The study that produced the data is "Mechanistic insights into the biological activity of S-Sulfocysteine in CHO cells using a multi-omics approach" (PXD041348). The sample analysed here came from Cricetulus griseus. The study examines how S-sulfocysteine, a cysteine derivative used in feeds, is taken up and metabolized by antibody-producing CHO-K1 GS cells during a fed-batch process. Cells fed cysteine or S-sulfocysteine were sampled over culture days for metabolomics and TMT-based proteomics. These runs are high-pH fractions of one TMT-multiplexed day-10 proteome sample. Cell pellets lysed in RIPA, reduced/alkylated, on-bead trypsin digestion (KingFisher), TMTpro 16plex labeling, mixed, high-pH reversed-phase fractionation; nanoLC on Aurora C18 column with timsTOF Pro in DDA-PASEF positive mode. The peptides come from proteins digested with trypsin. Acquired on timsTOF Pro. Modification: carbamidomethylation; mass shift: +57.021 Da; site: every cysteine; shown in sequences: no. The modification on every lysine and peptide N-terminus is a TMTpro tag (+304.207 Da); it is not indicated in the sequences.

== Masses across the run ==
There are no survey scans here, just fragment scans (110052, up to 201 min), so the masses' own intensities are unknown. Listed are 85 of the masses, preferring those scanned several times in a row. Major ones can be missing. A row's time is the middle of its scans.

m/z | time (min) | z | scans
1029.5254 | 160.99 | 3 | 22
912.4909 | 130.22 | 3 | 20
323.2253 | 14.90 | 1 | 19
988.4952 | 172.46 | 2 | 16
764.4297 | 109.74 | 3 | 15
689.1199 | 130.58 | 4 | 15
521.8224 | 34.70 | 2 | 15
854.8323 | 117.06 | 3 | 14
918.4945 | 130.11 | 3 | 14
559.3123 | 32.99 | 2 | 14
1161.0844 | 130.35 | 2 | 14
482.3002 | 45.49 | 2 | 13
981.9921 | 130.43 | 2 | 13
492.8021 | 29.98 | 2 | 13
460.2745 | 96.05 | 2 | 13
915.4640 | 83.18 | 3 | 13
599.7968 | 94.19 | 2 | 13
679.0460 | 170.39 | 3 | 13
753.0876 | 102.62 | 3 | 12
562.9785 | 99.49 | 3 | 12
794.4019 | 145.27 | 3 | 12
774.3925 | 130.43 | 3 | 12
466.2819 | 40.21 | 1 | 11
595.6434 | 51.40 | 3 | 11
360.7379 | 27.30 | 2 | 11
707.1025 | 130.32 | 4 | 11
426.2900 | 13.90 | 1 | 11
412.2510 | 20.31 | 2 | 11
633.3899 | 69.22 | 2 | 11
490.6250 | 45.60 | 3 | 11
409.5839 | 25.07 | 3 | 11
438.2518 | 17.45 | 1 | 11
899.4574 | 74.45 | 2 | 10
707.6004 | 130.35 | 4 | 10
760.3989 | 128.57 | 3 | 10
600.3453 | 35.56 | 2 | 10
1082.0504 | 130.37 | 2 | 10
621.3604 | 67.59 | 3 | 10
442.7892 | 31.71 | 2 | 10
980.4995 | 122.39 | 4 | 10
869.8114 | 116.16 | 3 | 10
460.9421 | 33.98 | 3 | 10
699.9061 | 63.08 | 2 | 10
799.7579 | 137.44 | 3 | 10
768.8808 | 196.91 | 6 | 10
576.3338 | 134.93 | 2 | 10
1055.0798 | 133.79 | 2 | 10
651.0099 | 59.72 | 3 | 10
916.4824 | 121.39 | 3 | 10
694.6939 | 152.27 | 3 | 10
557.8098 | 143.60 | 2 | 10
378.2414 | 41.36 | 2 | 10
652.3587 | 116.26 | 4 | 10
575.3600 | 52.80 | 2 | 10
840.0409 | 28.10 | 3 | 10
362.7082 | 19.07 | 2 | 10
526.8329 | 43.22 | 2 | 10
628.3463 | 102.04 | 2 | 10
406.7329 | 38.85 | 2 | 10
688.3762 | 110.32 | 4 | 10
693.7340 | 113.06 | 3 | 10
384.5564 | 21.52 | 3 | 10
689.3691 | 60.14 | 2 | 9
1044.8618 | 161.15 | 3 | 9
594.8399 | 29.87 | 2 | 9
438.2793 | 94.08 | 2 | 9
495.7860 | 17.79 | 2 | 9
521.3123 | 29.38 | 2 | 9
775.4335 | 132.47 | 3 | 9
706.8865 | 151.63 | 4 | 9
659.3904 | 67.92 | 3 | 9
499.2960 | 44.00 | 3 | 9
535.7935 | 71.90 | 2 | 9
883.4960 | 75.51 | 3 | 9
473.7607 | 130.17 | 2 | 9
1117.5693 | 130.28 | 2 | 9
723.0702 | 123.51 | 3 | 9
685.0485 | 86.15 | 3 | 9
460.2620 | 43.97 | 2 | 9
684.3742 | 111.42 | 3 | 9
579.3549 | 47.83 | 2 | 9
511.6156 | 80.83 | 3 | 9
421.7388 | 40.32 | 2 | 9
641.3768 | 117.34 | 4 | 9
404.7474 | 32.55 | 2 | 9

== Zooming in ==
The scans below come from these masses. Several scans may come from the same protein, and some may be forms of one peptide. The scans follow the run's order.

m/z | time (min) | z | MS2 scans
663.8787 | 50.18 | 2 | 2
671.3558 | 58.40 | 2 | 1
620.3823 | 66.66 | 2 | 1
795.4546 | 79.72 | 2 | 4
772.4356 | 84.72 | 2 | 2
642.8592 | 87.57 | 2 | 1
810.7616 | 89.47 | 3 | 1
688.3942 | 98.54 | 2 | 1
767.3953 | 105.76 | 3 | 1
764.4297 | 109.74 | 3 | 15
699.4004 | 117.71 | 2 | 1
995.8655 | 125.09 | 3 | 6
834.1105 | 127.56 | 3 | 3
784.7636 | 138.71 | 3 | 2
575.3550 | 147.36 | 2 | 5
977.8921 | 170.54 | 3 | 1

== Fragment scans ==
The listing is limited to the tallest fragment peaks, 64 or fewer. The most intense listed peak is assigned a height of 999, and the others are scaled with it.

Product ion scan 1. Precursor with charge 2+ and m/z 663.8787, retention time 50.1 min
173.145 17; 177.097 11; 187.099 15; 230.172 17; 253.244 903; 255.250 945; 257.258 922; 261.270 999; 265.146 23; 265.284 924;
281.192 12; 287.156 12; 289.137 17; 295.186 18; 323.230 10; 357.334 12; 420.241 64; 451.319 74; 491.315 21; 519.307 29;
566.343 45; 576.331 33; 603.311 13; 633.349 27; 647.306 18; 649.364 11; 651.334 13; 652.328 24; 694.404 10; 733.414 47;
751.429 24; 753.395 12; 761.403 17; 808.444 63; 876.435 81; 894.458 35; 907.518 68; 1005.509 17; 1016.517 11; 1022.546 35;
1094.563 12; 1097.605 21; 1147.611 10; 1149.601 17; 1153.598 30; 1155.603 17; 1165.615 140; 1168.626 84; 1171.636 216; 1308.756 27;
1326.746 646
Fragment assignments:
451.319: y1 +K
566.343: y2 +D
694.404: y3 +Q
751.429: y4 +G
808.444: y5 +G
907.518: y6 +V
420.241: b1 +D
519.307: b2 +V
576.331: b3 +G
633.349: b4 +G
761.403: b5 +Q
876.435: b6 +D
733.414: y4-H2O
491.315: a2
1326.746: precursor
Suggested sequence: DVGGQDK [0.85]
From: ADP-ribosylation factor (Arf1, A0A8C2M4T3)

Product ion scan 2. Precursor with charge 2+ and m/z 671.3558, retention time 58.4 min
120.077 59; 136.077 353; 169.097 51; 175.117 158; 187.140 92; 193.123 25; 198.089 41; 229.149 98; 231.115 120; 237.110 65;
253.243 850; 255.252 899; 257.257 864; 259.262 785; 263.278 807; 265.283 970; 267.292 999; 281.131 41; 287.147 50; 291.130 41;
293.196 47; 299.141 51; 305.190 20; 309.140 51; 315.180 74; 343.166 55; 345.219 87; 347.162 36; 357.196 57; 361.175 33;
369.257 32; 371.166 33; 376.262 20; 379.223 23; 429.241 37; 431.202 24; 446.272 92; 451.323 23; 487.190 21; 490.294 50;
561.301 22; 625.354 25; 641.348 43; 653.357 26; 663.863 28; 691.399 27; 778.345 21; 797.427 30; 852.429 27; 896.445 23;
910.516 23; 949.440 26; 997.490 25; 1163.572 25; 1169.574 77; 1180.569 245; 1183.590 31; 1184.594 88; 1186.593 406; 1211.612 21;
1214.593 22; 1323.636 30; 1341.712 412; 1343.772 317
Fragment assignments:
175.117: y1 +R
345.219: y3 +IG
446.272: y4 +T
561.301: y5 +D
852.429: y7 +YQ
490.294: b2 +AN
653.357: b3 +Y
896.445: b5 +QD
997.490: b6 +T
429.241: y4-NH3
949.440: y8-NH3
625.354: a3
1341.712: precursor
136.077: Imm-Y
Suggested sequence: ANYQDTIGR [0.75]
From: Vimentin (VIM, P48670), if the peptide is right

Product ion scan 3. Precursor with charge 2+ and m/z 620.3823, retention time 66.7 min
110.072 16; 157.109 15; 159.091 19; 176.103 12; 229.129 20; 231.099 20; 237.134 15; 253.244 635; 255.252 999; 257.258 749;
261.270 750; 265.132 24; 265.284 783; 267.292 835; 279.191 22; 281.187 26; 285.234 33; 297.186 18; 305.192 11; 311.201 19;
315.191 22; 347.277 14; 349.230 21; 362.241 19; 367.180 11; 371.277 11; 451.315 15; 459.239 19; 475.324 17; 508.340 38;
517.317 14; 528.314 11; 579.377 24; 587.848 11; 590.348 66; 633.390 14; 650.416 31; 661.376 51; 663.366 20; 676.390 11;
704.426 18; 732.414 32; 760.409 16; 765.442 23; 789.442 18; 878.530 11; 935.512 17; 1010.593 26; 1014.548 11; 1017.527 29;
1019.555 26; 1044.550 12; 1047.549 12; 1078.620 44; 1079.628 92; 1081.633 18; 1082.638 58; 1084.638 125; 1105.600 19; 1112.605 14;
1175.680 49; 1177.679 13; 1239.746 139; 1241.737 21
Fragment assignments:
451.315: y1 +K
508.340: y2 +G
579.377: y3 +A
650.416: y4 +A
765.442: y5 +D
878.530: y6 +L
362.241: b1 +G
475.324: b2 +L
590.348: b3 +D
661.376: b4 +A
732.414: b5 +A
789.442: b6 +G
633.390: y4-NH3
704.426: a5
1239.746: precursor
Suggested sequence: GLDAAGK [0.85]
From: ADP-ribosylation factor (Arf1, A0A8C2M4T3)

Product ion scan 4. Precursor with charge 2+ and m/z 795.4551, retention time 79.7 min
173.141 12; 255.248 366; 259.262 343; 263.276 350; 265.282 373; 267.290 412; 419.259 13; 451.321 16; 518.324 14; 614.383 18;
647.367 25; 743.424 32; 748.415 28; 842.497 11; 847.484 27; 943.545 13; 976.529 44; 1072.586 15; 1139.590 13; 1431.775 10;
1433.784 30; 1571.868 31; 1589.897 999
Fragment assignments:
451.321: y1 +K
614.383: y2 +Y
743.424: y3 +E
842.497: y4 +V
943.545: y5 +T
1072.586: y6 +E
419.259: b1 +N
518.324: b2 +V
647.367: b3 +E
748.415: b4 +T
847.484: b5 +V
976.529: b6 +E
1139.590: b7 +Y
1589.897: precursor
Suggested sequence: NVETVEYK [0.90]
From: ADP-ribosylation factor (Arf1, A0A8C2M4T3)

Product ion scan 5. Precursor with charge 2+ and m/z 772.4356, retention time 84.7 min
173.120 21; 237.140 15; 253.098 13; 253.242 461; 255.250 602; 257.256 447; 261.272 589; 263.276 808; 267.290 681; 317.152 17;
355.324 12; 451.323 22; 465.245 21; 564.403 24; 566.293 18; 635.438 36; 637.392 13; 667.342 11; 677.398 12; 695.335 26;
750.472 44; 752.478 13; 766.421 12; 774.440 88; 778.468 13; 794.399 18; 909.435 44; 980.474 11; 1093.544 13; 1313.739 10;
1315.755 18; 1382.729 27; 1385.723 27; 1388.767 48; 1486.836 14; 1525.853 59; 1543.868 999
Fragment assignments:
451.323: y1 +K
564.403: y2 +L
635.438: y3 +A
750.472: y4 +D
566.293: b2 +TC
695.335: b3 +E
794.399: b4 +V
909.435: b5 +D
980.474: b6 +A
1093.544: b7 +L
667.342: a3
1543.868: precursor
Suggested sequence: TCEVDALK [0.85]
From: Vimentin (VIM, P48670)

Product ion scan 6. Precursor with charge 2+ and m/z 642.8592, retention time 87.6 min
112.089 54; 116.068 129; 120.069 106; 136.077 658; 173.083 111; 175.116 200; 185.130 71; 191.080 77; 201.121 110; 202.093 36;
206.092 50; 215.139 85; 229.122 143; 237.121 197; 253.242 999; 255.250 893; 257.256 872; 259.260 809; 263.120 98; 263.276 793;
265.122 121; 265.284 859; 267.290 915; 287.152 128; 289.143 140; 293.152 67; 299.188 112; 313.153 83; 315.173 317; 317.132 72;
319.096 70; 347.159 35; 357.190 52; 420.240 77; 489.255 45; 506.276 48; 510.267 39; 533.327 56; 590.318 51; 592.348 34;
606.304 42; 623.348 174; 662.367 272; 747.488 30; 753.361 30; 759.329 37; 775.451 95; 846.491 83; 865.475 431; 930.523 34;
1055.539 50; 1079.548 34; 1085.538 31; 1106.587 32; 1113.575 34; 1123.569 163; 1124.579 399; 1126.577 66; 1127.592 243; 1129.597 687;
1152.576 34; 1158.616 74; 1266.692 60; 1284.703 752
Fragment assignments:
175.116: y1 +R
510.267: y4 +ATY
623.348: y5 +I
865.475: y7 +IE
420.240: b1 +D
533.327: b2 +I
662.367: b3 +E
775.451: b4 +I
846.491: b5 +A
1284.703: precursor
136.077: Imm-Y
Suggested sequence: DIEIATYR [0.60]; alternatively DLEIATYR [0.10]
From: Vimentin (VIM, P48670), if the peptide is right

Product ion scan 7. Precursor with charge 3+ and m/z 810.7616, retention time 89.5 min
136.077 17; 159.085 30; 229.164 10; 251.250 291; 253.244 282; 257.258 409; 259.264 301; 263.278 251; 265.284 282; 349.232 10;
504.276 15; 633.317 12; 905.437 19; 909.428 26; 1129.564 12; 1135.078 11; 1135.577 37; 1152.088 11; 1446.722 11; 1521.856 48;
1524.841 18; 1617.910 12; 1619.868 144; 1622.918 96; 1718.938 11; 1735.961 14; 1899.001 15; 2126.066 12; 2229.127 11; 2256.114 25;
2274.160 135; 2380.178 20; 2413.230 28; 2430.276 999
Fragment assignments:
504.276: y4
633.317: y5 +E
905.437: y8 +GTN
1521.856: y11 +ALK
1735.961: y13 +VD
909.428: b5
1619.868: y12-NH3
1718.938: y13-NH3
2430.276: precursor
Suggested sequence: TCEVDALKGTNESLER [0.90]
From: Vimentin (VIM, P48670)

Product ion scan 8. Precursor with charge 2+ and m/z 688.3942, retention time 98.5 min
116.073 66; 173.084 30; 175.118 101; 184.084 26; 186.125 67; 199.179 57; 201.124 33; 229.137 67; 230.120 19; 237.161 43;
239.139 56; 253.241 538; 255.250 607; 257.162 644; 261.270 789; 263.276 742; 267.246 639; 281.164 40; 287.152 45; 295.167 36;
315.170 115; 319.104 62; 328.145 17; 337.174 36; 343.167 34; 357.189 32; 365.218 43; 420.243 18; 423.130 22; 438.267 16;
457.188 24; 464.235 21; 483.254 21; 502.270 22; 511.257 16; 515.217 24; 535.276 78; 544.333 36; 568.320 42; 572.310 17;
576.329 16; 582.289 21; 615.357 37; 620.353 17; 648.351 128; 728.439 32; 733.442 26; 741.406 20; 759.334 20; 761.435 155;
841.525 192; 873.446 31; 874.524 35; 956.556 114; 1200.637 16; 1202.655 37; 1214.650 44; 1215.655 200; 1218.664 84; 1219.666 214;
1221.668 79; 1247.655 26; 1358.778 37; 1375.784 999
Fragment assignments:
175.118: y1 +R
502.270: y4 +NNV
615.357: y5 +L
728.439: y6 +I
841.525: y7 +L
956.556: y8 +D
420.243: b1 +D
535.276: b2 +D
648.351: b3 +L
761.435: b4 +I
874.524: b5 +L
257.162: y2-NH3
620.353: a3
733.442: a4
1375.784: precursor
Suggested sequence: DDLILNNVR [0.99]
From: ATP-dependent (S)-NAD(P)H-hydrate dehydratase (Naxd, A0A8C2M7B4)

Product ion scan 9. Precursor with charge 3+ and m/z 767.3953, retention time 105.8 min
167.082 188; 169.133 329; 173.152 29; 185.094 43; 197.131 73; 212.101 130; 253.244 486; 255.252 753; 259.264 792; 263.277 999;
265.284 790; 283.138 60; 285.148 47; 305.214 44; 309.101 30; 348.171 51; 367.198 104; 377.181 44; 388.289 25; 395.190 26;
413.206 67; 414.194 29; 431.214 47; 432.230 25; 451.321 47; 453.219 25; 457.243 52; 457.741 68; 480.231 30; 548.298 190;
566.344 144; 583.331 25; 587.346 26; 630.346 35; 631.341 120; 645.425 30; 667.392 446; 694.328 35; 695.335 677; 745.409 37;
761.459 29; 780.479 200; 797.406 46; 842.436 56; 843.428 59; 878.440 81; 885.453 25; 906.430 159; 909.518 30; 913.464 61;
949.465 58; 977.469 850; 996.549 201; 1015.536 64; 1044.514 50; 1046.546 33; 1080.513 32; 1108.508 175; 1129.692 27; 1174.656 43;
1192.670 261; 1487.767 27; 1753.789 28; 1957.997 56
Fragment assignments:
451.321: y1 +K
566.344: y2 +D
667.392: y3 +T
780.479: y4 +L
909.518: y5 +E
996.549: y6 +S
1192.670: y8 +PV
548.298: b2 +QD
695.335: b3 +M[Oxidation]
906.430: b5 +PN
977.469: b6 +A
1108.508: b7 +M
1174.656: y8-H2O
842.436: b5-CH4SO
913.464: b6-CH4SO
1044.514: b7-CH4SO
878.440: a5
949.465: a6
1080.513: a7
283.138: internal PNA
431.214: internal SELT
305.214: tag ion
Suggested sequence: QDM[Oxidation]PNAMPVSELTDK [0.99]
From: a variant or close relative of ADP-ribosylation factor (Arf1, A0A8C2M4T3)

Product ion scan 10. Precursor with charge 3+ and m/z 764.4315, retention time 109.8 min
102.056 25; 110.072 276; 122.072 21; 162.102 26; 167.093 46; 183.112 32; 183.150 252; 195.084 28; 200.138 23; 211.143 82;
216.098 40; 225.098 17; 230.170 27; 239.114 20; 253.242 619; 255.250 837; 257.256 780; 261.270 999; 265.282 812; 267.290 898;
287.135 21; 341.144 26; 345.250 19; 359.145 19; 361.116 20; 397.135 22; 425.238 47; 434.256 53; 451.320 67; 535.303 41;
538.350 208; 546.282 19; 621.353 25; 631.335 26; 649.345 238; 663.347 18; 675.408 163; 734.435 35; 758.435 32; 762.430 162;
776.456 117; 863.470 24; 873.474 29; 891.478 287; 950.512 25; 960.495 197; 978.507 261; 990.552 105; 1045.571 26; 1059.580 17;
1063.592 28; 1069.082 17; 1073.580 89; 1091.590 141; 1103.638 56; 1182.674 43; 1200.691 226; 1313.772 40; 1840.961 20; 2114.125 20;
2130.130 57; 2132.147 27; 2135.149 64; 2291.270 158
Fragment assignments:
451.320: y1 +K
538.350: y2 +S
675.408: y3 +H
776.456: y4 +T
990.552: y6 +VD
1103.638: y7 +L
1200.691: y8 +P
1313.772: y9 +L
434.256: b1 +E
535.303: b2 +T
649.345: b3 +N
762.430: b4 +L
891.478: b5 +E
978.507: b6 +S
1091.590: b7 +L
1840.961: b14
1182.674: y8-H2O
631.335: b3-H2O
960.495: b6-H2O
1073.580: b7-H2O
621.353: a3
734.435: a4
950.512: a6
1063.592: a7
2291.270: precursor
425.238: internal PLVD
663.347: internal PLVDTH
102.056: Imm-E
110.072: Imm-H
Suggested sequence: ETNLESLPLVDTHSK [0.99]
From: Vimentin (VIM, P48670)

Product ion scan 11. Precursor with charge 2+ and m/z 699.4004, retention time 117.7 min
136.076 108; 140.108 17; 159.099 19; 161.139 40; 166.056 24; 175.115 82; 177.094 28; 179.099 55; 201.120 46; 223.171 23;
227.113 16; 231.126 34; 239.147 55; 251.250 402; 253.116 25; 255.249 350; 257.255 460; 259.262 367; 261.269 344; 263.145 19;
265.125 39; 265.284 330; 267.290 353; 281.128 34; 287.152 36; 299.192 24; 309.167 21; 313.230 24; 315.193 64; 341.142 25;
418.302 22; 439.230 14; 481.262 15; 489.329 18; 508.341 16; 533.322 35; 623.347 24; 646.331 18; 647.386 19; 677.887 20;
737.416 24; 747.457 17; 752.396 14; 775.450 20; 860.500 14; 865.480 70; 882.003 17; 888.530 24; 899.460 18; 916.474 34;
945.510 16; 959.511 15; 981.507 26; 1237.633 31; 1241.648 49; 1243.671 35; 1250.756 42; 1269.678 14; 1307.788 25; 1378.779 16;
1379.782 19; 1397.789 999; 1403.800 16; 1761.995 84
Fragment assignments:
439.230: y3 +TYR
623.347: y5 +IA
752.396: y6 +E
865.480: y7 +I
418.302: b1 +L
533.322: b2 +D
775.450: b4 +IE
888.530: b5 +I
747.457: a4
1397.789: precursor
136.076: Imm-Y
Suggested sequence: LDIEIATYR [0.70]; alternatively LDLEIATYR [0.10]
From: Vimentin (VIM, P48670), if the peptide is right

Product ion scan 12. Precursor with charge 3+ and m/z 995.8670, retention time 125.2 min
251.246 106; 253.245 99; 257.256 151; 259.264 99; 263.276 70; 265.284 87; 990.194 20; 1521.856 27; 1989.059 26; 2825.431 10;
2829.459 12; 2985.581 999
Fragment assignments:
1521.856: y11
990.194: precursor-NH3 3+
2985.581: precursor
Suggested sequence: QVQSLTCEVDALKGTNESLER [0.60]
From: Vimentin (VIM, P48670), if the peptide is right

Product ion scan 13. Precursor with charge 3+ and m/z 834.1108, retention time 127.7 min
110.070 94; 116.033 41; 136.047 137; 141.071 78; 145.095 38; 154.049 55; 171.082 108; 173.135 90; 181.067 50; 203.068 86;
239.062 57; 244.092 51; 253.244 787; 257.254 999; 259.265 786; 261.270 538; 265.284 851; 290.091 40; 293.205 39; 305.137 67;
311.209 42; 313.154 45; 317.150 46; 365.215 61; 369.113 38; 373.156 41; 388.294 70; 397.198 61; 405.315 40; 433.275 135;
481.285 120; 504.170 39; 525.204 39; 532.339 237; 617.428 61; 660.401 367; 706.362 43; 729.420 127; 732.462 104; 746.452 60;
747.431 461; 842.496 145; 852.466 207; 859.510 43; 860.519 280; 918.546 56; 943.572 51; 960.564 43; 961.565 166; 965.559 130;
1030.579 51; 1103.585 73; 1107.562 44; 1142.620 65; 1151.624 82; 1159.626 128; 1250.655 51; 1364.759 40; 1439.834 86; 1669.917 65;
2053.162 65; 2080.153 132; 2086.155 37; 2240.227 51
Fragment assignments:
852.466: y5
965.559: y6 +L
1151.624: y8 +DA
433.275: b1 +Q
532.339: b2 +V
660.401: b3 +Q
747.431: b4 +S
860.519: b5 +L
961.565: b6 +T
1250.655: b8 +CE
244.092: y2-H2O
729.420: b4-H2O
842.496: b5-H2O
1103.585: b7-H2O
617.428: internal ALK
732.462: internal DALK
Suggested sequence: QVQSLTCEVDALKGTNE [0.99]
From: Vimentin (VIM, P48670)

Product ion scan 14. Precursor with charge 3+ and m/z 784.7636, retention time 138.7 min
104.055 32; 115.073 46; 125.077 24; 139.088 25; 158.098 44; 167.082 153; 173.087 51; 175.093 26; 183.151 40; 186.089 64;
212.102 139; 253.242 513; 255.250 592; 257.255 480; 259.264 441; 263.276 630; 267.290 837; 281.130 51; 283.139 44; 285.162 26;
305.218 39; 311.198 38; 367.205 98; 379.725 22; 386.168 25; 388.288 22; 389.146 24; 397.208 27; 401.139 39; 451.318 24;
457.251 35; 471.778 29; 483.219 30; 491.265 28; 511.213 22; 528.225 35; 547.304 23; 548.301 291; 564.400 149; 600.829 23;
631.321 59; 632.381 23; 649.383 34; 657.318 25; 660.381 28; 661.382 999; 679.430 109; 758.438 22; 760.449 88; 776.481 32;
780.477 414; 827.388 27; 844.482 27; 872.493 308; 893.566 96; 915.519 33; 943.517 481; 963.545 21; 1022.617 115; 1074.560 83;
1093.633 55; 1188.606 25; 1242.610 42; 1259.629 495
Fragment assignments:
564.400: y2 +KL
679.430: y3 +D
780.477: y4 +T
893.566: y5 +I
1022.617: y6 +E
1093.633: y7 +A
548.301: b2 +QD
661.382: b3 +L
758.438: b4 +P
872.493: b5 +N
943.517: b6 +A
1074.560: b7 +M
1188.606: b8 +N
1259.629: b9 +A
1242.610: b9-NH3
844.482: a5
915.519: a6
186.089: internal NA
212.102: internal PN
283.139: internal PNA
386.168: internal NAAE
528.225: internal PNAMN
649.383: internal TDK
104.055: Imm-M
Suggested sequence: QDLPNAMNAAEITDKL [0.99]
From: ADP-ribosylation factor (Arf1, A0A8C2M4T3)

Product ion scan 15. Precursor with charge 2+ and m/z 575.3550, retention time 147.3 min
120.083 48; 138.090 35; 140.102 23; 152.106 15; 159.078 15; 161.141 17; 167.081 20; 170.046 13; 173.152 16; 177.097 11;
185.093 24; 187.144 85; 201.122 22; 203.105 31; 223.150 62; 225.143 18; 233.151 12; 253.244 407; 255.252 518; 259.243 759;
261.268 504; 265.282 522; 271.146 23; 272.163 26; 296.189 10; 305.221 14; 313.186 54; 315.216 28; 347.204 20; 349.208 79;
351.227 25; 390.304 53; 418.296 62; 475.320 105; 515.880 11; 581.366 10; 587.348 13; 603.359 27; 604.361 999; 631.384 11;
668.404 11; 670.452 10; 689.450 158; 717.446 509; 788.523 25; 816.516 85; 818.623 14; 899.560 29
Fragment assignments:
233.151: y2 +TI
418.296: b1 +L
475.320: b2 +G
604.361: b3 +E
717.446: b4 +I
816.516: b5 +V
899.560: b6-H2O
390.304: a1
689.450: a4
788.523: a5
Suggested sequence: LGEIVTTI [0.98]
From: ADP-ribosylation factor (Arf1, A0A8C2M4T3)

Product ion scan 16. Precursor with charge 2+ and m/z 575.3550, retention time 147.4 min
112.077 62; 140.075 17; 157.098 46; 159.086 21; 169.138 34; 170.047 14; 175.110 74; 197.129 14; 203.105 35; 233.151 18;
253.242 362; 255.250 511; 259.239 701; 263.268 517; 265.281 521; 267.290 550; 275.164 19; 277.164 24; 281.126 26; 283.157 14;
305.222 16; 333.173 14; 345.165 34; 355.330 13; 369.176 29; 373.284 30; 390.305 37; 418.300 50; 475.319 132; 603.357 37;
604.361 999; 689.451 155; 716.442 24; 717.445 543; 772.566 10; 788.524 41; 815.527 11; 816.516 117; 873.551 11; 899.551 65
Same precursor as scan 15 and at about the same time. Recurring here: that scan's b1, b2, b3, b4, b5 and y2.
Fragment assignments:
233.151: y2 +TI
418.300: b1 +L
475.319: b2 +G
604.361: b3 +E
717.445: b4 +I
816.516: b5 +V
899.551: b6-H2O
390.305: a1
689.451: a4
788.524: a5
Suggested sequence: LGEIVTTI [0.98]
From: ADP-ribosylation factor (Arf1, A0A8C2M4T3)

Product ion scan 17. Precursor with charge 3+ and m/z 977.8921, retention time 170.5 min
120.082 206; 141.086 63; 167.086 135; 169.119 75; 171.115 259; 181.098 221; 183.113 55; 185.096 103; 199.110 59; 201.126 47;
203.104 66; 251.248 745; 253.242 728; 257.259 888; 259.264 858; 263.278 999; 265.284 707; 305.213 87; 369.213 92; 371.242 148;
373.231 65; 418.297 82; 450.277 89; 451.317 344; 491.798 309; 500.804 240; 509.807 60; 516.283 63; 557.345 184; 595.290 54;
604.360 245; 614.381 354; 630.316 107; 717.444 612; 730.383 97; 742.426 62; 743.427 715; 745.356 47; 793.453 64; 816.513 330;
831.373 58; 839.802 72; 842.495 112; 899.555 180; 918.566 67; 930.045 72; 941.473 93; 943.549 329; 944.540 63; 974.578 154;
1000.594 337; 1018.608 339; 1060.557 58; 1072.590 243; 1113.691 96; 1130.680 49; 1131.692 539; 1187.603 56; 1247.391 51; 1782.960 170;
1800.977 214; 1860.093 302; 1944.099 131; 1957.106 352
Against scan 4, the neutral mass is about 1341.76 Da heavier. Recurring here: that scan's y1, y2, y3, y4, y5 and y6. Moved by the same mass: that scan's b2 to 1860.093 (b15 here).
Fragment assignments:
451.317: y1 +K
614.381: y2 +Y
743.427: y3 +E
842.495: y4 +V
943.549: y5 +T
1072.590: y6 +E
1800.977: y13
418.297: b1 +L
604.360: b3 +GE
717.444: b4 +I
816.513: b5 +V
1018.608: b7 +TT
1131.692: b8 +I
1860.093: b15
1782.960: y13-H2O
899.555: b6-H2O
1000.594: b7-H2O
1113.691: b8-H2O
369.213: internal PTIG
516.283: internal PTIGF
120.082: Imm-F
305.213: tag ion
Suggested sequence: LGEIVTTIPTIGFNVETVEYK [0.99]
From: ADP-ribosylation factor (Arf1, A0A8C2M4T3)

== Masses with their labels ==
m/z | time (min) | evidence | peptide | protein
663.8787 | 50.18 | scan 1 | DVGGQDK | Arf1
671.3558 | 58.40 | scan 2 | ANYQDTIGR (uncertain) | VIM, if the peptide is right
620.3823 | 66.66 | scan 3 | GLDAAGK | Arf1
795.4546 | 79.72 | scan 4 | NVETVEYK | Arf1
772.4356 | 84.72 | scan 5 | TCEVDALK | VIM
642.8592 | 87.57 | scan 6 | DIEIATYR (uncertain) | VIM, if the peptide is right
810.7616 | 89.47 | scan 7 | TCEVDALKGTNESLER | VIM
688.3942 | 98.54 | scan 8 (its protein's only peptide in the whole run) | DDLILNNVR | Naxd (rests on one peptide)
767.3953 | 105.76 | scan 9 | QDM[Oxidation]PNAMPVSELTDK | a variant or close relative of Arf1
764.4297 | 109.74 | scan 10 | ETNLESLPLVDTHSK | VIM
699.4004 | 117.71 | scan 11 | LDIEIATYR (uncertain) | VIM, if the peptide is right
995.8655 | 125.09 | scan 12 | QVQSLTCEVDALKGTNESLER (uncertain) | VIM, if the peptide is right
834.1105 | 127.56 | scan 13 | QVQSLTCEVDALKGTNE | VIM
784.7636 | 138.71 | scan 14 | QDLPNAMNAAEITDKL | Arf1
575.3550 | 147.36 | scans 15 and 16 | LGEIVTTI | Arf1
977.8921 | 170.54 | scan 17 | LGEIVTTIPTIGFNVETVEYK | Arf1

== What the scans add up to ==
- Scans 1, 3, 4, 9, 14, 15, 16 and 17: 7 peptides of ADP-ribosylation factor (Arf1, A0A8C2M4T3) or of its close relatives.
- Scans 5, 7, 10 and 13: 4 peptides of Vimentin (VIM, P48670). These scans cover residues 304-324 and 407-421 of its 448 residues. Scans 2, 6, 11 and 12 may belong here too.